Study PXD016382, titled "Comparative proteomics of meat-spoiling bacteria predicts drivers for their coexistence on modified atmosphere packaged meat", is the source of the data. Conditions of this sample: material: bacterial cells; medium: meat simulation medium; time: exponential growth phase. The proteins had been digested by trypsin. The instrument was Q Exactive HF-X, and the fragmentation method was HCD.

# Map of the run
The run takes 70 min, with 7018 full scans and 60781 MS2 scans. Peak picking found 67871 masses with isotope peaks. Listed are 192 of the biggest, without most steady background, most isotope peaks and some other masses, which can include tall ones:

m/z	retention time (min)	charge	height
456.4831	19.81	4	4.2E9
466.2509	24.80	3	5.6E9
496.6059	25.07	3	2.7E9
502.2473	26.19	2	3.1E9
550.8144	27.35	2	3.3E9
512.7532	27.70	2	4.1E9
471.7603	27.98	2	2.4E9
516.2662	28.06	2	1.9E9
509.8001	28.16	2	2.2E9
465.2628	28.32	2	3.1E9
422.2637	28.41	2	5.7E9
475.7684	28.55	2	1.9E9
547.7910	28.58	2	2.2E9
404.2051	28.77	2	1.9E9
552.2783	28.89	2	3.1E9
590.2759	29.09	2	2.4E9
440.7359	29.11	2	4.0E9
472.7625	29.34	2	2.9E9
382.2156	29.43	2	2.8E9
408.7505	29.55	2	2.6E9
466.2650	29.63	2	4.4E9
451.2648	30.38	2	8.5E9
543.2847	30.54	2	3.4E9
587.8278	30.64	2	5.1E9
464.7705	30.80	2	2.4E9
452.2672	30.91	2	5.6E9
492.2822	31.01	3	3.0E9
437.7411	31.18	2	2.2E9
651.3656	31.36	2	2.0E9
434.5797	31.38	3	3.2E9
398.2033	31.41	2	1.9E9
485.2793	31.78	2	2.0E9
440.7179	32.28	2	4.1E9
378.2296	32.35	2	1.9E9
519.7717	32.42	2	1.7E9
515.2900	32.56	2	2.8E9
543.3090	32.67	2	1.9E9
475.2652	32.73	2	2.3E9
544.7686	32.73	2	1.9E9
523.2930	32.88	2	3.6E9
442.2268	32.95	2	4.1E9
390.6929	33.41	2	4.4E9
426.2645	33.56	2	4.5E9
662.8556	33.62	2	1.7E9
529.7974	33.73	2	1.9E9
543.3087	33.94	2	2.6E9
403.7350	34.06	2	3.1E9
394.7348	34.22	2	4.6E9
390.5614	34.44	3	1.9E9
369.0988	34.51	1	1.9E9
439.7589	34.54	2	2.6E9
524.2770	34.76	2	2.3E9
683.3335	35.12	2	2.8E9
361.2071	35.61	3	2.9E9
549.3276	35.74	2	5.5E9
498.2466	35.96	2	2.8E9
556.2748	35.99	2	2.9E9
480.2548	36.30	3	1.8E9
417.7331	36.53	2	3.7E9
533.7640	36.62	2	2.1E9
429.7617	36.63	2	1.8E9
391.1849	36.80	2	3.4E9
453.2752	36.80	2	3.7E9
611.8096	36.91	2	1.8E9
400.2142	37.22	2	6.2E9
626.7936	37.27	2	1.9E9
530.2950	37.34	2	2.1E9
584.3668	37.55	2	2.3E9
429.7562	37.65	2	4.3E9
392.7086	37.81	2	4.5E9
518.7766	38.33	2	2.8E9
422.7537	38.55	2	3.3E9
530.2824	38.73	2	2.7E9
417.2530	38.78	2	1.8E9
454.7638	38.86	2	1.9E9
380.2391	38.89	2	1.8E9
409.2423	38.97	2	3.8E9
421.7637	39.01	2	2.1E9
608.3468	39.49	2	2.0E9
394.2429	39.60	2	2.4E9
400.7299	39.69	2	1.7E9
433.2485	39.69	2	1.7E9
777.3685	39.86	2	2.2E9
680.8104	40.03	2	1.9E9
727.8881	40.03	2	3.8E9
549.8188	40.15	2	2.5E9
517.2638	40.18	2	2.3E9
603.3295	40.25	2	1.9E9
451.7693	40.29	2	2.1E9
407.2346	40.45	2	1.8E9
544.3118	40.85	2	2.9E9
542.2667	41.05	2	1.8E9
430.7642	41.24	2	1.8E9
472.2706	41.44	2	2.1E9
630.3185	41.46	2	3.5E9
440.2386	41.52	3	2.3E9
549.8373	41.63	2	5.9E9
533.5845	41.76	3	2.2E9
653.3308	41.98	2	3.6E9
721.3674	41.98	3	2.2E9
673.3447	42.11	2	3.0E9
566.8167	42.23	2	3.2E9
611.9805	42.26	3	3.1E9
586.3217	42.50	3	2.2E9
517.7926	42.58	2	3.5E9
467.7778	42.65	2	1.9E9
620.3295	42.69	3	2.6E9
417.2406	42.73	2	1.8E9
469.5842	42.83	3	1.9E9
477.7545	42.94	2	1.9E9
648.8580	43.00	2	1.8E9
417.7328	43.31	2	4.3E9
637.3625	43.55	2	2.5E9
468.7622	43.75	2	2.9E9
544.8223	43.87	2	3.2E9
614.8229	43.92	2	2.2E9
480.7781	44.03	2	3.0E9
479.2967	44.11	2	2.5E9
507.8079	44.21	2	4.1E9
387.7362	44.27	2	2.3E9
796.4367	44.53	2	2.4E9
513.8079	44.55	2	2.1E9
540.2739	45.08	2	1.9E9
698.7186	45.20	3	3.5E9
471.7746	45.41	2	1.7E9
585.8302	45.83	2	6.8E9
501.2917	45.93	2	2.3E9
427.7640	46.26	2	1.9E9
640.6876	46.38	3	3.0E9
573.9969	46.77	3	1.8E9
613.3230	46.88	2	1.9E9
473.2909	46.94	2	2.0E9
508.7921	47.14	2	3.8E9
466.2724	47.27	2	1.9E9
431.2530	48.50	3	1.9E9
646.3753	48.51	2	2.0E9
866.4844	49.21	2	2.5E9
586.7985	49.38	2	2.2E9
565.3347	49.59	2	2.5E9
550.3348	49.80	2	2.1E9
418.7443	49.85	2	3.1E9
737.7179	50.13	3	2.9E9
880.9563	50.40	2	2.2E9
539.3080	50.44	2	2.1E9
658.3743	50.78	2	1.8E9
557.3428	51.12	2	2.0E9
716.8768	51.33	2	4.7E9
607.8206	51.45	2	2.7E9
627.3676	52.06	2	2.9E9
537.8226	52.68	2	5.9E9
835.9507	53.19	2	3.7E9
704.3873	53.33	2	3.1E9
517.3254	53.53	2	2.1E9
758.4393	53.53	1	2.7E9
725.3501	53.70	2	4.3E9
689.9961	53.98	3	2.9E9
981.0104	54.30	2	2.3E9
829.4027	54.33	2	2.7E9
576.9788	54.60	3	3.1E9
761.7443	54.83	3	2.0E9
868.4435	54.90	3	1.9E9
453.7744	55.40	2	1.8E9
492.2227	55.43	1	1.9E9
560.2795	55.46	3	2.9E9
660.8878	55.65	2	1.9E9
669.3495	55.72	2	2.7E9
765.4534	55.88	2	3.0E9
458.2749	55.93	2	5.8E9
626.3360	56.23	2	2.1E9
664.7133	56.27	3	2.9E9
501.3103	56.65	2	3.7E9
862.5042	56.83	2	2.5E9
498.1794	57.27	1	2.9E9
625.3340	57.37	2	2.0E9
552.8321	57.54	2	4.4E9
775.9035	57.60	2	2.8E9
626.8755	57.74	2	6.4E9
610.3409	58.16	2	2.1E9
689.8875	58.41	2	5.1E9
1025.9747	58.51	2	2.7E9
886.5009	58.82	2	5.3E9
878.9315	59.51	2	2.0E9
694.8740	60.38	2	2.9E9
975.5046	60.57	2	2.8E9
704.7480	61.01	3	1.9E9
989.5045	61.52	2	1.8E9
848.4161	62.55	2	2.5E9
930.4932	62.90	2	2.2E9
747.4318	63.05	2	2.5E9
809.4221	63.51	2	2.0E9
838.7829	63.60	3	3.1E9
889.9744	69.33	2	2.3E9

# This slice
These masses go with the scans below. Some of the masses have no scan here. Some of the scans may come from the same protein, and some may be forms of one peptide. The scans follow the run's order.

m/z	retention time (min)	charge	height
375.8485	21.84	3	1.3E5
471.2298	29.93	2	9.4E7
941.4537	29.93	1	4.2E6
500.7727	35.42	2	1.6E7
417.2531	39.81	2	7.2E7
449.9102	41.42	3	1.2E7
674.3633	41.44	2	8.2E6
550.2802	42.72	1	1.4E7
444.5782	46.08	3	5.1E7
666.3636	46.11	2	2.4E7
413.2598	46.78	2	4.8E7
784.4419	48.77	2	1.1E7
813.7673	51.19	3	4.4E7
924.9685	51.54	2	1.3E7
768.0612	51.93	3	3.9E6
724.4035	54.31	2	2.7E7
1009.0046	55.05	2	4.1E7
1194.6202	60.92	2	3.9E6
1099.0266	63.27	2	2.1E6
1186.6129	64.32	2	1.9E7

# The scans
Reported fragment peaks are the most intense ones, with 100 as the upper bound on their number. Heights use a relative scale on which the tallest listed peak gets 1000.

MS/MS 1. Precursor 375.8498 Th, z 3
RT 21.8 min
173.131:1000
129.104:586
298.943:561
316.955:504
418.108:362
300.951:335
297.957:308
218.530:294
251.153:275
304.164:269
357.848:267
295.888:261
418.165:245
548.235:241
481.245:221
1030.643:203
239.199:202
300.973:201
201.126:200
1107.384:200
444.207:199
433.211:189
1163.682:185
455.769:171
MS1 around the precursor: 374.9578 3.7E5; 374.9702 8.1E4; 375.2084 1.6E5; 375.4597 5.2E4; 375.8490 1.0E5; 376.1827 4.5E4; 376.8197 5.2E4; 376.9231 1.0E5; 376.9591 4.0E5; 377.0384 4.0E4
Match: IHETPDEER
Probability correct: 0.90
From: Ribonuclease R (rnr, A0AB35FX91)
Peaks accounted for: 251.153: b2, 304.164: y2, 548.235: y4, 481.245: b4, 433.211: y3

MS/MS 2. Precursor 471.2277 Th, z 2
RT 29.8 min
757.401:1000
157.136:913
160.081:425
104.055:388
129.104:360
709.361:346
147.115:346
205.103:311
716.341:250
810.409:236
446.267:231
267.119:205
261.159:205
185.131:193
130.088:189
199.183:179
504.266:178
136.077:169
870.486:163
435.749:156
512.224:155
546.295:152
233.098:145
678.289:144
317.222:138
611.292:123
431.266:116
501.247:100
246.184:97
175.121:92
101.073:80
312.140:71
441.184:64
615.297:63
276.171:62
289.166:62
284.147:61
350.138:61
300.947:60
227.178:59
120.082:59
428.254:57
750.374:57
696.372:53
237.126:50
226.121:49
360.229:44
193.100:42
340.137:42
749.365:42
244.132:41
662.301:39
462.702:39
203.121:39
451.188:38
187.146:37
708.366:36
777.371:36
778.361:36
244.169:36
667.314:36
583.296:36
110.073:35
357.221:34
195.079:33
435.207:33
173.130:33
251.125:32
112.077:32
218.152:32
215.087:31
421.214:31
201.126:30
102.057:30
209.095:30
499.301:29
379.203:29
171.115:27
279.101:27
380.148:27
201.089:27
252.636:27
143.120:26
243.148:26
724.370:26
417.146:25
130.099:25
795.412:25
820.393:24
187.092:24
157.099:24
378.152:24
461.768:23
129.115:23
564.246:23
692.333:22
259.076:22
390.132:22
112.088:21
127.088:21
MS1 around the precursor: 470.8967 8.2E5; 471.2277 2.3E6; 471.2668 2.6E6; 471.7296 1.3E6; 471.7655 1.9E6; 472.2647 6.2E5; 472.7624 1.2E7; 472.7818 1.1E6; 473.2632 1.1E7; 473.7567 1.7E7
Match: MTYDAVNK
Probability correct: 0.99
From: Ribonuclease R (rnr, A0AB35FX91)
Peaks accounted for: 104.055: M immonium, 129.104: y1-H2O, 709.361: y6, 147.115: y1, 205.103: a2, 810.409: y7, 261.159: y2, 130.088: y1-NH3, 136.077: Y immonium, 546.295: y5, 233.098: b2, 431.266: y4, 350.138: internal-YDA, 360.229: y3, 244.132: y2-NH3, 451.188: internal-TYDA, 215.087: b2-H2O, 380.148: internal-TYD, 243.148: y2-H2O, 378.152: b3-H2O, 692.333: y6-NH3

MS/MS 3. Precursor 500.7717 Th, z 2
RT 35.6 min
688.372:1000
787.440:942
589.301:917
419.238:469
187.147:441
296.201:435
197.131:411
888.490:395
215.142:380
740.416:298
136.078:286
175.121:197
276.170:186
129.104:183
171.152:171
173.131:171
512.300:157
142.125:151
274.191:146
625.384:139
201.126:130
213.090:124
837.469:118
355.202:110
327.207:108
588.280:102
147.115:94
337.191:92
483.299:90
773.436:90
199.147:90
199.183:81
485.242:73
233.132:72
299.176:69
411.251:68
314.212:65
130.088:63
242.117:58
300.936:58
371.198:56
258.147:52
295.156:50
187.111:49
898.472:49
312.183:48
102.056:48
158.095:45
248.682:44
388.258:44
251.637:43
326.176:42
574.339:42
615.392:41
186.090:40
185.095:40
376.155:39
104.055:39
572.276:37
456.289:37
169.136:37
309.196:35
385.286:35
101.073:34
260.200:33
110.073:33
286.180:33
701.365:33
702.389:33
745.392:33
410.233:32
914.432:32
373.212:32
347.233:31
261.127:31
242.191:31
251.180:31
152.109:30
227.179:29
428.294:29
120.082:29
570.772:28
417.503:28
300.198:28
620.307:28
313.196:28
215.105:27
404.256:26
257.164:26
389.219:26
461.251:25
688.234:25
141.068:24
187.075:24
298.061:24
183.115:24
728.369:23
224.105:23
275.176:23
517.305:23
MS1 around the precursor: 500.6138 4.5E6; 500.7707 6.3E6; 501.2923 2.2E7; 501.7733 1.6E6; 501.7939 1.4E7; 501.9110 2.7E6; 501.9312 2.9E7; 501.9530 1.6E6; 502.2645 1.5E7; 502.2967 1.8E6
Match: YPDLTVHR
Probability correct: 0.99
From: Ribonuclease R (rnr, A0AB35FX91)
Peaks accounted for: 419.238: y7++, 740.416: y6, 136.078: Y immonium, 175.121: y1, 512.300: y4, 625.384: y5, 837.469: y7, 233.132: a2, 411.251: y3, 295.156: y2-NH3, 312.183: y2, 158.095: y1-NH3, 376.155: b3, 572.276: b5-H2O, 110.073: H immonium, 410.233: y7-H2O++, 261.127: b2, 313.196: y5++
Probable second peptide in the scan: IKDVIGENNELQK/3 at m/z 500.61, with 147.115: y1, 242.191: b2, 275.176: y2, 388.258: y3, 456.289: b4, 517.305: y4, 745.392: y6

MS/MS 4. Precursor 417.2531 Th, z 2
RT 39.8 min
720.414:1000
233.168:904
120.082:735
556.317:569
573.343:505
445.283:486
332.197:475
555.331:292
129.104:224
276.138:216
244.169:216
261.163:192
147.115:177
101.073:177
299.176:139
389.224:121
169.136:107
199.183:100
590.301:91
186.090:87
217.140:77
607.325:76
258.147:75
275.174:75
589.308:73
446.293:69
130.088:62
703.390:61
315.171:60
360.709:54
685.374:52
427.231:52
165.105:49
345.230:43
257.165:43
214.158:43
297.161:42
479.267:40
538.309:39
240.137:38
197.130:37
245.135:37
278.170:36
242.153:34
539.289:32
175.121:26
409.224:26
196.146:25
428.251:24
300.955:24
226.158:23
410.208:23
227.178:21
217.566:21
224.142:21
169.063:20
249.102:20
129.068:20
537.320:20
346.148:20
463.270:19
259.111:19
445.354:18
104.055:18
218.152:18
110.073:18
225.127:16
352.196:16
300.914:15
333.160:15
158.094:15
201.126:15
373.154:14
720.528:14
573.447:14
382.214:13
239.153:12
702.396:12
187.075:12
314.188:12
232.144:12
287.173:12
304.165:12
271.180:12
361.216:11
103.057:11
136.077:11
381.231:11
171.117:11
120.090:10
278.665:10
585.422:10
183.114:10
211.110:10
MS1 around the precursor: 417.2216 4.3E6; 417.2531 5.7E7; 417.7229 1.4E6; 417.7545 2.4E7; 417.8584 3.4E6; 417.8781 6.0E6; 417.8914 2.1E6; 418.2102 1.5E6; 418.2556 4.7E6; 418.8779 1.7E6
Match: IFQIGQK
Probability correct: 0.99
From: Ribonuclease R (rnr, A0AB35FX91)
Peaks accounted for: 720.414: y6, 233.168: a2, 120.082: F immonium, 556.317: y5-NH3, 573.343: y5, 445.283: y4, 332.197: y3, 129.104: y1-H2O, 276.138: internal-FQ, 261.163: b2, 147.115: y1, 101.073: Q immonium, 299.176: internal-QIG, 389.224: b3, 186.090: internal-GQ, 258.147: y2-NH3, 275.174: y2, 130.088: y1-NH3, 703.390: y6-NH3, 315.171: y3-NH3, 360.709: y6++, 257.165: y2-H2O, 214.158: internal-QI-CO, 242.153: internal-QI, 428.251: y4-NH3, 352.196: y6-NH3++, 158.094: internal-GQ-CO, 314.188: y3-H2O, 287.173: y5++, 171.117: internal-IG

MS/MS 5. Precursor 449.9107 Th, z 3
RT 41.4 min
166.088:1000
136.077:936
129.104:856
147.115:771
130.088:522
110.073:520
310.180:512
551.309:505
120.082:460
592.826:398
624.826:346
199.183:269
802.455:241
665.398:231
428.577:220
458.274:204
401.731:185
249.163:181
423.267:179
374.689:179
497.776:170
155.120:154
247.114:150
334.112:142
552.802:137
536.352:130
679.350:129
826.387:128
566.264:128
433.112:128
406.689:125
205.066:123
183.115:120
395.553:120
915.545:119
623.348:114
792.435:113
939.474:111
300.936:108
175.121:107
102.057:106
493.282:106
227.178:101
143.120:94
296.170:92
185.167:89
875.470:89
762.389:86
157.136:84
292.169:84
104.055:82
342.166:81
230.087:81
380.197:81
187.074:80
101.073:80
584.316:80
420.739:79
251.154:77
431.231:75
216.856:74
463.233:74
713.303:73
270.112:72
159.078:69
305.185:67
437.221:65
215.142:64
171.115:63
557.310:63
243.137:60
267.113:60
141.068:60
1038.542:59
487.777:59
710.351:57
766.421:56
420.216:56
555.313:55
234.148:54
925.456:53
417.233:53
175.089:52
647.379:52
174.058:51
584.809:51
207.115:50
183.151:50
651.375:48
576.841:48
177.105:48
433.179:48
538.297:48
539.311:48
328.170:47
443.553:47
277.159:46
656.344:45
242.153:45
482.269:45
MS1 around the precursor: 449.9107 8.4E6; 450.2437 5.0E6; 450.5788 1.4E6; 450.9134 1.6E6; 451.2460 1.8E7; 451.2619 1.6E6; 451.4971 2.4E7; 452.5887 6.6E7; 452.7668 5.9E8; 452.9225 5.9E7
Match: VM[+15.9949]GELHEILYK
Probability correct: 0.99
From: Ribonuclease R (rnr, A0AB35FX91)
Peaks accounted for: 136.077: Y immonium, 129.104: y1-H2O, 147.115: y1, 130.088: y1-NH3, 110.073: H immonium, 310.180: y2, 551.309: y9++, 592.826: y10-CH4SO++, 624.826: y10++, 199.183: internal-IL-CO, 802.455: y6, 665.398: y5, 428.577: precursor-CH4SO+++, 458.274: y7++, 401.731: y6++, 249.163: internal-LY-CO, 423.267: y3, 247.114: b2, 334.112: internal-M[+15.9949]GE, 536.352: y4, 406.689: b7++, 205.066: internal-M[+15.9949]G, 183.115: b2-CH4SO, 915.545: y7, 102.057: E immonium, 493.282: internal-LHEI, 227.178: internal-IL, 292.169: y2-H2O, 104.055: M immonium, 342.166: b6++, 380.197: internal-ELH, 187.074: internal-GE, 251.154: internal-LH, 463.233: b8++, 159.078: internal-GE-CO, 437.221: internal-GELH, 215.142: internal-EL-CO, 243.137: internal-EL, 267.113: internal-HE, 1038.542: b9, 925.456: b8, 647.379: y5-H2O, 433.179: b4, 277.159: internal-LY, 482.269: b5-CH4SO

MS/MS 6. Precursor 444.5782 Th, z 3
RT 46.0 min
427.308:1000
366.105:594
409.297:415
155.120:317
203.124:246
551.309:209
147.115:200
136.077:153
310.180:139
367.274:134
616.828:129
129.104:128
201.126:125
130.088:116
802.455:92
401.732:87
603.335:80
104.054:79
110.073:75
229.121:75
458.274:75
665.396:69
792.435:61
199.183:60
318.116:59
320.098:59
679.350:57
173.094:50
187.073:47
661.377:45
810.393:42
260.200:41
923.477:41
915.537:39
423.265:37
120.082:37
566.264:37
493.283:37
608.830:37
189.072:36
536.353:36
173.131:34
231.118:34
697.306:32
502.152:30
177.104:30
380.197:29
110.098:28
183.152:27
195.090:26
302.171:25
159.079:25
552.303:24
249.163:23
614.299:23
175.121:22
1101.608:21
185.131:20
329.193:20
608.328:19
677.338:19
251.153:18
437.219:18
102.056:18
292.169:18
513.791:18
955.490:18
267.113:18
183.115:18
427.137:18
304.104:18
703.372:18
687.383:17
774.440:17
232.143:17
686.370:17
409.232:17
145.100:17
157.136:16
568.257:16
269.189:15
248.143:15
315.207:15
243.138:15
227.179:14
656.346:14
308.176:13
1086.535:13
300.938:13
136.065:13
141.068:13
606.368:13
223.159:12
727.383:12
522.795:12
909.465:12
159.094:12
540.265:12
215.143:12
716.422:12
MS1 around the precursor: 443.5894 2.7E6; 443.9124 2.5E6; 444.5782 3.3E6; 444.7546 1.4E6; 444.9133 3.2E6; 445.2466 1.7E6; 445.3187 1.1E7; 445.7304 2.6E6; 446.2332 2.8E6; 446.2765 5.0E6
Relative to scan 5, this peptide measures about 16.00 Da lighter. Recurring here: that scan's y3, y4, y5, y6, y6++, y7, y7++ and y9++. Shifted by that mass, divided by the ion's charge: scan 5's b2 to 231.118, b8 to 909.465, y10++ to 616.828.
Match: VMGELHEILYK
Probability correct: 0.99
From: Ribonuclease R (rnr, A0AB35FX91)
Peaks accounted for: 203.124: a2, 551.309: y9++, 147.115: y1, 136.077: Y immonium, 310.180: y2, 616.828: y10++, 129.104: y1-H2O, 130.088: y1-NH3, 802.455: y6, 401.732: y6++, 104.054: M immonium, 110.073: H immonium, 458.274: y7++, 665.396: y5, 318.116: internal-MGE, 915.537: y7, 423.265: y3, 493.283: internal-LHEI, 536.353: y4, 231.118: b2, 380.197: internal-ELH, 1101.608: y9, 437.219: internal-GELH, 102.056: E immonium, 292.169: y2-H2O, 513.791: y8-H2O++, 522.795: y8++, 909.465: b8

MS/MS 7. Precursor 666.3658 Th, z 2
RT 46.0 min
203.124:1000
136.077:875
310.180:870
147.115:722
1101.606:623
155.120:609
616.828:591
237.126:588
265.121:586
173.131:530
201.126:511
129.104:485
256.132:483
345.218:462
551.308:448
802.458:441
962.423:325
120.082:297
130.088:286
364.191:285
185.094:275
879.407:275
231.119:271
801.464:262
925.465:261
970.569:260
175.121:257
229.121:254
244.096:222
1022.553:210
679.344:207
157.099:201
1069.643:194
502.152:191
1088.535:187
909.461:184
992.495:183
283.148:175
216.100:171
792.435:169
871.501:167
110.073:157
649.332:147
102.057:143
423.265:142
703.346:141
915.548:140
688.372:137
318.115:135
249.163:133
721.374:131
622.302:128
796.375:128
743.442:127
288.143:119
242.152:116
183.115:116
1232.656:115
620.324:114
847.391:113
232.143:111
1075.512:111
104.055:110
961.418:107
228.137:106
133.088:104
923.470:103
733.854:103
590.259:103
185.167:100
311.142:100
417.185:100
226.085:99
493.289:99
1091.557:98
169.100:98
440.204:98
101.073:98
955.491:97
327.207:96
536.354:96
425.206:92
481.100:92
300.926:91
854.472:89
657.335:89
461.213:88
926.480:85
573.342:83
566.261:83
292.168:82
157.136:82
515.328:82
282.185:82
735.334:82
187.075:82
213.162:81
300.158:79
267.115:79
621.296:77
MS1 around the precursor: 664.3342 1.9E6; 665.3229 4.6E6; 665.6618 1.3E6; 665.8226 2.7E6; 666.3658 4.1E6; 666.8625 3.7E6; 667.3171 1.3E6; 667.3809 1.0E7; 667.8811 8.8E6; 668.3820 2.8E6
Same neutral mass as scan 6, in a different charge state and at about the same time. The peaks in common include scan 6's y2, y3, y4, y6, y7, y9, y9++ and y10++.
Match: VMGELHEILYK
Probability correct: 0.99
From: Ribonuclease R (rnr, A0AB35FX91)
Peaks accounted for: 203.124: a2, 136.077: Y immonium, 310.180: y2, 147.115: y1, 1101.606: y9, 616.828: y10++, 129.104: y1-H2O, 551.308: y9++, 802.458: y6, 130.088: y1-NH3, 231.119: b2, 1022.553: b9, 909.461: b8, 110.073: H immonium, 102.057: E immonium, 423.265: y3, 915.548: y7, 318.115: internal-MGE, 796.375: b7, 288.143: b3, 1232.656: y10, 104.055: M immonium, 417.185: b4, 536.354: y4, 292.168: y2-H2O, 300.158: internal-GEL

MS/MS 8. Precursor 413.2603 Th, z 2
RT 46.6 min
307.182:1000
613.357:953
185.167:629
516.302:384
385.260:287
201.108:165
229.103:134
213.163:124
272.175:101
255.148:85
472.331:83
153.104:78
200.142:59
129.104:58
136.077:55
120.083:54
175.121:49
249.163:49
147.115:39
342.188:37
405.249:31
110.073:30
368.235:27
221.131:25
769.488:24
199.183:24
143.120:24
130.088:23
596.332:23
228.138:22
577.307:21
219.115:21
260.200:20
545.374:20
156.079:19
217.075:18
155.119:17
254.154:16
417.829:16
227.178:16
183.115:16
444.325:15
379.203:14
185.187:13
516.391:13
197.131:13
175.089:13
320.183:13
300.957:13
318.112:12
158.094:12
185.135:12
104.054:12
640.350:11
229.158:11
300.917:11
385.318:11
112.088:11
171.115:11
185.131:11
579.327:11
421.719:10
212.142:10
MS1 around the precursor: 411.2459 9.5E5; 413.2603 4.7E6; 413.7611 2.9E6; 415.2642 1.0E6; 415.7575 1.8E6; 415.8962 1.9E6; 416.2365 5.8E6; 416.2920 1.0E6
Match: VIPMLPR
Probability correct: 0.99
From: Ribonuclease R (rnr, A0AB35FX91)
Peaks accounted for: 307.182: y5++, 613.357: y5, 185.167: a2, 516.302: y4, 385.260: y3, 201.108: internal-PM-CO, 229.103: internal-PM, 213.163: b2, 272.175: y2, 255.148: y2-NH3, 175.121: y1, 342.188: internal-IPM, 368.235: y3-NH3, 596.332: y5-NH3, 158.094: y1-NH3, 104.054: M immonium, 112.088: R-NH3 immonium

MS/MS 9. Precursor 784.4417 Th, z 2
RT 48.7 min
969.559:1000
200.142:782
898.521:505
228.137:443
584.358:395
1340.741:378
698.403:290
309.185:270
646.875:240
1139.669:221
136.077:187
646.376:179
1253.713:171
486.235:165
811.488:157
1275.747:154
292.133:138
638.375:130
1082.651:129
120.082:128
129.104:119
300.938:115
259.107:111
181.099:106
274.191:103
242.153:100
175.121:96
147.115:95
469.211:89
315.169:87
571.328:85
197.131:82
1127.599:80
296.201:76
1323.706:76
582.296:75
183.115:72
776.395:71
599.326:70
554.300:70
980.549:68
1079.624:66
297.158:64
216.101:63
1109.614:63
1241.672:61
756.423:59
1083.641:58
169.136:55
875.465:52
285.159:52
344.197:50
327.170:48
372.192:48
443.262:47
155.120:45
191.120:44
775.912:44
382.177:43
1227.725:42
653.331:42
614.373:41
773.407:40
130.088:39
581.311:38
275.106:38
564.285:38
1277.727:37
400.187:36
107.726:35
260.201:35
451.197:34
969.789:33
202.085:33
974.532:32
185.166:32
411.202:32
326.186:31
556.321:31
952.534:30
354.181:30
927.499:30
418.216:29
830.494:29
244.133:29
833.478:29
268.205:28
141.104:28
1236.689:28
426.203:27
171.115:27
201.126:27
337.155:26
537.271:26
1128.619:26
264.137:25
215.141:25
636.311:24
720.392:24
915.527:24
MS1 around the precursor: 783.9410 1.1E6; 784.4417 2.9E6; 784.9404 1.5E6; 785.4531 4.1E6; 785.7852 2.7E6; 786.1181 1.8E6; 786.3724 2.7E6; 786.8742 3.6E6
Match: NISNGIASLNPNVVR
Probability correct: 0.99
From: Ribonuclease R (rnr, A0AB35FX91)
Peaks accounted for: 969.559: y9, 200.142: a2, 898.521: y8, 228.137: b2, 584.358: y5, 1340.741: y13, 698.403: y6, 1139.669: y11, 1253.713: y12, 486.235: b5, 811.488: y7, 1082.651: y10, 259.107: internal-SNG, 274.191: y2, 242.153: internal-GIA, 175.121: y1, 469.211: b5-NH3, 315.169: b3, 571.328: a6, 1323.706: y13-NH3, 582.296: b6-NH3, 183.115: internal-IS-H2O, 599.326: b6, 297.158: b3-H2O, 285.159: internal-NGI, 372.192: internal-ISNG, 653.331: b7-NH3, 581.311: b6-H2O, 202.085: internal-SN, 411.202: b4-H2O, 952.534: y9-NH3, 1236.689: y12-NH3, 171.115: internal-GI, 201.126: internal-IS

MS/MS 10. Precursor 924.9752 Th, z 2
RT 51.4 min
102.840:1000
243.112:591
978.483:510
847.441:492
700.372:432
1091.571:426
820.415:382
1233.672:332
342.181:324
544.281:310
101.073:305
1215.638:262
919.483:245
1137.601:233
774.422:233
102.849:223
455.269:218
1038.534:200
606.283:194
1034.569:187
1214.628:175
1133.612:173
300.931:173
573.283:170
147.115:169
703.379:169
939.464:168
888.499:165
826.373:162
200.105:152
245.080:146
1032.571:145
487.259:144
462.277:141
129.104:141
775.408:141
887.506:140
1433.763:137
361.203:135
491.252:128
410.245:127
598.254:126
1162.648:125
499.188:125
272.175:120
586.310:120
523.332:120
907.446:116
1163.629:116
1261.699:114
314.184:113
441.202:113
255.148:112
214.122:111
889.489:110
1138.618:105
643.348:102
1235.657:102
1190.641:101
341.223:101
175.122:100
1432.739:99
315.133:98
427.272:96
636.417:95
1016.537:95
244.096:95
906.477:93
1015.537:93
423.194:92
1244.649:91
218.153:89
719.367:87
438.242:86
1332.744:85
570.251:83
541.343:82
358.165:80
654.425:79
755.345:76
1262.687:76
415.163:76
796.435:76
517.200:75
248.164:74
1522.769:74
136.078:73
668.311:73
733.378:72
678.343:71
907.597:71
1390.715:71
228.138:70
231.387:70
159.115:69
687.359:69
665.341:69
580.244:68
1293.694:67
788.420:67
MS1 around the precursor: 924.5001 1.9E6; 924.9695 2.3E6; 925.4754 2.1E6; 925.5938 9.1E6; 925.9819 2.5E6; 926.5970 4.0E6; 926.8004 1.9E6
Match: EDITEQTLVTIDGADTK
Probability correct: 0.90
From: Ribonuclease R (rnr, A0AB35FX91)
Peaks accounted for: 820.415: y8, 101.073: Q immonium, 919.483: y9, 606.283: y6, 1133.612: y11, 147.115: y1, 245.080: b2, 1032.571: y10, 129.104: y1-H2O, 491.252: y5, 441.202: b4-H2O, 1016.537: y10-NH3 iso1, 1015.537: y10-NH3, 1244.649: y12-NH3, 719.367: y7, 570.251: b5-H2O, 358.165: b3, 248.164: y2, 1390.715: y13, 687.359: y13-NH3++

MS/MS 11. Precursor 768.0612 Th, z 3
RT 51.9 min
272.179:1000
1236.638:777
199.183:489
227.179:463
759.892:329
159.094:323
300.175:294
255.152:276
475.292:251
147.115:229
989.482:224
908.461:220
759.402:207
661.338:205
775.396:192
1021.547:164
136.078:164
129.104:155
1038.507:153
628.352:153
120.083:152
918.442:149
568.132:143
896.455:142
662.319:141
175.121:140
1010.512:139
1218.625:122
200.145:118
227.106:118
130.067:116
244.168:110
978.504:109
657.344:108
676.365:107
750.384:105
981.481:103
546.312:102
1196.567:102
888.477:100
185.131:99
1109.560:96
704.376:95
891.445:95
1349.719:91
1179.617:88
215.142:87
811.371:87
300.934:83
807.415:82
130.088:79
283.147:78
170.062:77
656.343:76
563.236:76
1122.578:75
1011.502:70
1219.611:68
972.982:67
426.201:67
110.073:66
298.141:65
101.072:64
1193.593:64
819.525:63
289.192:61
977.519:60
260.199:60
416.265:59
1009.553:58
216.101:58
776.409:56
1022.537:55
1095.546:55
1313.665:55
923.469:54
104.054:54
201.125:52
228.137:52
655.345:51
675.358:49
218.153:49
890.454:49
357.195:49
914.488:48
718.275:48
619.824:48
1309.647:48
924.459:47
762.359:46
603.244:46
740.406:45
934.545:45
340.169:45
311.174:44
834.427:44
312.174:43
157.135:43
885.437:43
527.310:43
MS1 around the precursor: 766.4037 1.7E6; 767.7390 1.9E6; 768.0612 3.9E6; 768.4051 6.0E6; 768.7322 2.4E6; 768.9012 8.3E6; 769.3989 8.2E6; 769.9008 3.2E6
Match: ERGAIEFDAPEAQIIVDEDGK
Probability correct: 0.80
From: Ribonuclease R (rnr, A0AB35FX91), if the peptide is right
Peaks accounted for: 255.152: b5-H2O++, 147.115: y1, 989.482: b9, 775.396: y7, 129.104: y1-H2O, 628.352: a6, 120.083: F immonium, 918.442: b8, 657.344: y12++, 888.477: y8, 130.088: y1-NH3, 656.343: b6, 563.236: y5, 101.072: Q immonium, 1313.665: y12

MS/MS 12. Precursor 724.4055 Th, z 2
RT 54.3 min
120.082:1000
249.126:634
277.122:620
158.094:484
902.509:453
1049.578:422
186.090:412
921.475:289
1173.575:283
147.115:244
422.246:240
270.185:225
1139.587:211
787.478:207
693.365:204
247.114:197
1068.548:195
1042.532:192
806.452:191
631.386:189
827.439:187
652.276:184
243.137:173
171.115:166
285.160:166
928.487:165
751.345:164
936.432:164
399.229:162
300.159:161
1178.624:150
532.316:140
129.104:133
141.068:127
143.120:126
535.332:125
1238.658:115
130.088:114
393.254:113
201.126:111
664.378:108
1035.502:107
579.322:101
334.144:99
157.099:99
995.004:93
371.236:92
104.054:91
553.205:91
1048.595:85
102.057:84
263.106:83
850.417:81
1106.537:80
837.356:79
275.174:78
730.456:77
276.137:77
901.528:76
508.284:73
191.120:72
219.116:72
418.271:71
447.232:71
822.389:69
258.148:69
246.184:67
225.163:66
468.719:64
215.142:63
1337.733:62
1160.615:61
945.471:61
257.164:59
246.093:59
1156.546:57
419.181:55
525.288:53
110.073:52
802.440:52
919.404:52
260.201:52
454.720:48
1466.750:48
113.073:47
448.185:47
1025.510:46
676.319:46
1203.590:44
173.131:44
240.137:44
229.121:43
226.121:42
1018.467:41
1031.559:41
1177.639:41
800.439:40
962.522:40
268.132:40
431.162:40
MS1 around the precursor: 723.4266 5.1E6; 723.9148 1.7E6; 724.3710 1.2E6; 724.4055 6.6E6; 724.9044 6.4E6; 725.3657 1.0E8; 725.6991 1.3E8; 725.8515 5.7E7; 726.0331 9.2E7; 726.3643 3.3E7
Match: VGLEFN[+0.9840]GVVNSALK
Probability correct: 0.99
From: Ribonuclease R (rnr, A0AB35FX91)
Peaks accounted for: 120.082: F immonium, 902.509: y9, 1049.578: y10, 147.115: y1, 270.185: b3, 787.478: y8, 631.386: y6, 399.229: b4, 300.159: internal-GLE, 1178.624: y11, 532.316: y5, 129.104: a2, 130.088: y1-NH3, 157.099: b2, 371.236: a4, 102.057: E immonium, 730.456: y7, 418.271: y4, 447.232: internal-GLEF, 1160.615: y11-H2O, 525.288: y10++, 260.201: y2, 1031.559: y10-H2O

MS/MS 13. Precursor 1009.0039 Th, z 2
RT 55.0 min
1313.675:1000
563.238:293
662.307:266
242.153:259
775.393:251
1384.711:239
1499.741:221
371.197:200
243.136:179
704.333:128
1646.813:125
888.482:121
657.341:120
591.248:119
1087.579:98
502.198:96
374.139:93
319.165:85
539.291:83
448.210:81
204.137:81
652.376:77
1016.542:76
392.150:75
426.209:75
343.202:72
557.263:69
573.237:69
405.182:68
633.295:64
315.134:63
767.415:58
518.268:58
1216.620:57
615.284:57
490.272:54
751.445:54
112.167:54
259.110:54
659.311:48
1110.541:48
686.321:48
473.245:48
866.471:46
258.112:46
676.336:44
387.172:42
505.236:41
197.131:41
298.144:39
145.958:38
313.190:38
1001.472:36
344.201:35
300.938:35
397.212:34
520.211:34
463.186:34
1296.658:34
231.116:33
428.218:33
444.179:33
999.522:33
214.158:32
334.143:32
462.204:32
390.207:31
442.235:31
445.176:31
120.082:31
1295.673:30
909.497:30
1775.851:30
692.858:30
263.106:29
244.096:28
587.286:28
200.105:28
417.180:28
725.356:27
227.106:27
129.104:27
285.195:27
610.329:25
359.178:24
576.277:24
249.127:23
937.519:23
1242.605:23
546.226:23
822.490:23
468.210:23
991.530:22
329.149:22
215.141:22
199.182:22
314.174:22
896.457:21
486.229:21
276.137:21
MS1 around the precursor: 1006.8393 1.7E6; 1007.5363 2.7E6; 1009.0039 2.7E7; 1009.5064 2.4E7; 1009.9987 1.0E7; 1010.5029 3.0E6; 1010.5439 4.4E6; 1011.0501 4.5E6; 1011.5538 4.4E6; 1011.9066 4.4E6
Match: GAIEFDAPEAQIIVDEDGK
Probability correct: 0.99
From: Ribonuclease R (rnr, A0AB35FX91)
Peaks accounted for: 1313.675: y12, 563.238: y5, 662.307: y6, 242.153: b3, 775.393: y7, 1384.711: y13, 1499.741: y14, 371.197: b4, 243.136: internal-IE, 704.333: b7, 1646.813: y15, 888.482: y8, 657.341: y12++, 1087.579: y10, 374.139: internal-EFD-H2O, 319.165: y3, 539.291: internal-PEAQI, 448.210: y4, 204.137: y2, 652.376: internal-PEAQII, 1016.542: y9, 392.150: internal-EFD, 343.202: a4, 633.295: b6, 518.268: b5, 1216.620: y11, 615.284: b6-H2O, 490.272: a5, 686.321: b7-H2O, 676.336: a7, 505.236: internal-IEFD, 298.144: internal-APE, 313.190: internal-AQI, 1001.472: b10, 463.186: internal-EFDA, 1296.658: y12-NH3, 214.158: a3, 334.143: internal-FDA, 390.207: internal-IEF, 442.235: internal-EAQI, 120.082: F immonium, 1295.673: y12-H2O, 1775.851: y16, 692.858: y13++, 263.106: internal-FD, 200.105: internal-AQ, 227.106: internal-PE, 129.104: y1-H2O, 1242.605: b12, 329.149: internal-EAQ, 215.141: internal-IE-CO, 314.174: internal-AIE

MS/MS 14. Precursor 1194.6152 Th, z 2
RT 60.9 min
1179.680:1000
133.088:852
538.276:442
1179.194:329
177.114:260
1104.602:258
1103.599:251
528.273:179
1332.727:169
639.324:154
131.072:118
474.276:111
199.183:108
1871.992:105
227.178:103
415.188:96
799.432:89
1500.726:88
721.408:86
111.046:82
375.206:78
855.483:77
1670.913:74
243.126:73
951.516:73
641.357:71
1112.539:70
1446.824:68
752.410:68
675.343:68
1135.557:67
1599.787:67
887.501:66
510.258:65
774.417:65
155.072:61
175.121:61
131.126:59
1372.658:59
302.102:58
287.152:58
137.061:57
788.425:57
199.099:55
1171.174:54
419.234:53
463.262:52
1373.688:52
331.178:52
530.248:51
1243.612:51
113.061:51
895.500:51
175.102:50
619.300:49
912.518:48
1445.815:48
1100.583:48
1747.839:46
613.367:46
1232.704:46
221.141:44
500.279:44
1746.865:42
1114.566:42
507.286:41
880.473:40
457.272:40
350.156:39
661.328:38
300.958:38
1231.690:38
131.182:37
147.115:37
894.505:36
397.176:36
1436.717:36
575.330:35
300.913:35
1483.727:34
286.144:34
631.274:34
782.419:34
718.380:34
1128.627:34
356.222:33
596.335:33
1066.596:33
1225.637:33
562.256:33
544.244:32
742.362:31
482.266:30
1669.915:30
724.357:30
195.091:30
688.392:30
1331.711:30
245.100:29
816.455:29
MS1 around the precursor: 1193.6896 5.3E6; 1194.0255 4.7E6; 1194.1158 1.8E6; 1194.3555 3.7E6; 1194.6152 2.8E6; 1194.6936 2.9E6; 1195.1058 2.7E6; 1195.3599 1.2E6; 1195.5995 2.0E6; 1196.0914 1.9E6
Match: ILEGDIFVQEEYAQLTPM[+15.9949]FK with an M+1 precursor
Probability correct: 0.98
From: Ribonuclease R (rnr, A0AB35FX91)
Peaks accounted for: 538.276: y4, 528.273: b5, 639.324: y5, 474.276: y4-CH4SO, 199.183: a2, 227.178: b2, 415.188: internal-LEGD, 1500.726: y12, 375.206: internal-FVQ, 951.516: y8, 641.357: b6, 752.410: y6, 1599.787: y13, 887.501: b8, 510.258: b5-H2O, 1372.658: y11, 302.102: internal-EGD, 788.425: b7, 1243.612: y10, 613.367: a6, 500.279: a5, 1746.865: y14, 1114.566: y9, 880.473: y7, 147.115: y1, 1436.717: b12, 575.330: y5-CH4SO, 286.144: internal-GDI, 356.222: b3, 742.362: y12-NH3++

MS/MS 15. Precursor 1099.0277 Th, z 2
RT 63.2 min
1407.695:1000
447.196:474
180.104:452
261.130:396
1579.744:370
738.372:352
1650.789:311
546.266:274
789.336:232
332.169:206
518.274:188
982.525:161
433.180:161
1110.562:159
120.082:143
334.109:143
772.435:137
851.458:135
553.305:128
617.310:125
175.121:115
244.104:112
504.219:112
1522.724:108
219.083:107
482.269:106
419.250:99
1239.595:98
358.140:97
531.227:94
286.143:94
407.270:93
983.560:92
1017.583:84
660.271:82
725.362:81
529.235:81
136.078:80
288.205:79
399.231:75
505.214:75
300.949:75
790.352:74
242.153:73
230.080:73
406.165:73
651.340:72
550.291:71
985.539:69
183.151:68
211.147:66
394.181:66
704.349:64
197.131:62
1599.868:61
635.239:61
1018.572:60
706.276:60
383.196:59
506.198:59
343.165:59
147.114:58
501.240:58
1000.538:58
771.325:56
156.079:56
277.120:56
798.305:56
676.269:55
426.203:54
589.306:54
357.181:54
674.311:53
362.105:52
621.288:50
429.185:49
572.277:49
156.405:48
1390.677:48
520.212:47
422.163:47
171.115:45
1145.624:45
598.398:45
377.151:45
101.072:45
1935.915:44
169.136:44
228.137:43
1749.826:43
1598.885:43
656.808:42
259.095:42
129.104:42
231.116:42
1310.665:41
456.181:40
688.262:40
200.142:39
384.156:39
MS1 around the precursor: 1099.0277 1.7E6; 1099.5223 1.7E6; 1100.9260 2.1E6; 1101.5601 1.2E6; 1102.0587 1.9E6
Match: LM[+15.9949]ADVAGDPAEQMISTMMLR with an M+1 precursor
Probability correct: 0.99
From: Ribonuclease R (rnr, A0AB35FX91)
Peaks accounted for: 1407.695: y12, 447.196: b4, 261.130: b2, 1579.744: y14, 738.372: y6, 1650.789: y15, 546.266: b5, 332.169: b3, 518.274: a5, 433.180: internal-M[+15.9949]ADV, 1110.562: y9, 334.109: internal-M[+15.9949]AD, 851.458: y7, 553.305: b6-CH4SO, 617.310: b6, 175.121: y1, 1522.724: y13, 219.083: internal-M[+15.9949]A, 482.269: b5-CH4SO, 419.250: y3, 1239.595: y10, 286.143: internal-ADV, 288.205: y2, 651.340: y5, 550.291: y4, 704.349: y12++, 197.131: b2-CH4SO, 383.196: b4-CH4SO, 343.165: internal-DVAG, 426.203: internal-PAEQ, 589.306: a6, 357.181: internal-ADVA, 429.185: b4-H2O, 1390.677: y12-NH3, 171.115: internal-VA, 101.072: Q immonium, 1935.915: y18, 228.137: internal-VAG

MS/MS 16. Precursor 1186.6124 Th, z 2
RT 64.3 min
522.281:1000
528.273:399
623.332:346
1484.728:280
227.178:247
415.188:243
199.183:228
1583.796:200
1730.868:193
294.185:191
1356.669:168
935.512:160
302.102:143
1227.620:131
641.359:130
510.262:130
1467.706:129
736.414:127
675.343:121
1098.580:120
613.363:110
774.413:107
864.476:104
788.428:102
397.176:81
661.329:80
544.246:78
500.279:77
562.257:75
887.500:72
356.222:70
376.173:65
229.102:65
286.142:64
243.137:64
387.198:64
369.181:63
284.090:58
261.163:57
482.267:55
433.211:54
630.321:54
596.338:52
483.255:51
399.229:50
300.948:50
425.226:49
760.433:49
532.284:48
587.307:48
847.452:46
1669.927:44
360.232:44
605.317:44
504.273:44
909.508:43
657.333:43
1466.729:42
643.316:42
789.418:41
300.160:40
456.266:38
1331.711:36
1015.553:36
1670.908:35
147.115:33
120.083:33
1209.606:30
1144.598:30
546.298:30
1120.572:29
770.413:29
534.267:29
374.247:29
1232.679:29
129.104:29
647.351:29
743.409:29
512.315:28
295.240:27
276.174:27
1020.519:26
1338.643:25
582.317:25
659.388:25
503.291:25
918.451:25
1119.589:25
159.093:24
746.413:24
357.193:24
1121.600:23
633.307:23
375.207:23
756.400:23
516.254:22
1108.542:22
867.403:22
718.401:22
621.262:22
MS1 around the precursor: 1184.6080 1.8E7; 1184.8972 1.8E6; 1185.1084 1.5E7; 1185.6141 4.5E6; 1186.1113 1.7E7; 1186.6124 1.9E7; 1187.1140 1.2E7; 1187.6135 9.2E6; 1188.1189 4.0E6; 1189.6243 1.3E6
Match: ILEGDIFVQEEYAQLTPMFK with an M+1 precursor
Probability correct: 0.99
From: Ribonuclease R (rnr, A0AB35FX91)
Peaks accounted for: 522.281: y4, 528.273: b5, 623.332: y5, 1484.728: y12, 227.178: b2, 415.188: internal-LEGD, 199.183: a2, 1583.796: y13, 1730.868: y14, 294.185: y2, 1356.669: y11, 935.512: y8, 302.102: internal-EGD, 1227.620: y10, 641.359: b6, 510.262: b5-H2O, 1467.706: y12-NH3, 736.414: y6, 1098.580: y9, 613.363: a6, 864.476: y7, 788.428: b7, 500.279: a5, 887.500: b8, 356.222: b3, 376.173: internal-PMF, 229.102: internal-PM, 286.142: internal-GDI, 243.137: internal-LE, 284.090: internal-EGD-H2O, 261.163: internal-IF, 433.211: internal-GDIF, 425.226: y3, 760.433: a7, 847.452: y7-NH3, 360.232: internal-IFV, 605.317: y5-H2O, 504.273: y4-H2O, 1466.729: y12-H2O, 300.160: internal-LEG, 1015.553: b9, 147.115: y1, 120.083: F immonium, 1209.606: y10-H2O, 1144.598: b10, 1120.572: y19-H2O++, 770.413: b7-H2O, 129.104: y1-H2O, 276.174: y2-H2O, 375.207: internal-FVQ, 718.401: y6-H2O

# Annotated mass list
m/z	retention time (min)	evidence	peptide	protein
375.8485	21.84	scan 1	IHETPDEER	rnr
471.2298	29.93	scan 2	MTYDAVNK	rnr
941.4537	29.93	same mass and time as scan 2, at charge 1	MTYDAVNK	rnr
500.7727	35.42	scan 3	YPDLTVHR	rnr
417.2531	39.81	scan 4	IFQIGQK	rnr
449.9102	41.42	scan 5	VM[+15.9949]GELHEILYK	rnr
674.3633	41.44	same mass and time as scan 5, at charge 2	VM[+15.9949]GELHEILYK	rnr
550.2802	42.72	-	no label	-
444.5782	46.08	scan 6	VMGELHEILYK	rnr
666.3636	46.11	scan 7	VMGELHEILYK	rnr
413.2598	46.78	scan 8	VIPMLPR	rnr
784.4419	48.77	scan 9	NISNGIASLNPNVVR	rnr
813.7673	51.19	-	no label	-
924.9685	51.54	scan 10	EDITEQTLVTIDGADTK	rnr
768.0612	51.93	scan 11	ERGAIEFDAPEAQIIVDEDGK (uncertain)	rnr, if the peptide is right
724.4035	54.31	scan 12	VGLEFN[+0.9840]GVVNSALK	rnr
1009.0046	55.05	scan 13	GAIEFDAPEAQIIVDEDGK	rnr
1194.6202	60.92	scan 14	ILEGDIFVQEEYAQLTPM[+15.9949]FK with an M+1 precursor	rnr
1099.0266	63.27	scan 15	LM[+15.9949]ADVAGDPAEQMISTMMLR with an M+1 precursor	rnr
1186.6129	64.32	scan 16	ILEGDIFVQEEYAQLTPMFK with an M+1 precursor	rnr

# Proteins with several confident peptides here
- Scans 1, 2, 3, 4, 5, 6, 7, 8, 9, 10, 12, 13, 14, 15 and 16: 12 peptides of Ribonuclease R (rnr, A0AB35FX91). These scans cover residues 255-271, 323-344, 375-413, 419-437, 479-487, 517-536, 568-575, 631-644 and 686-692 of its 774 residues. Scan 11 may belong here too.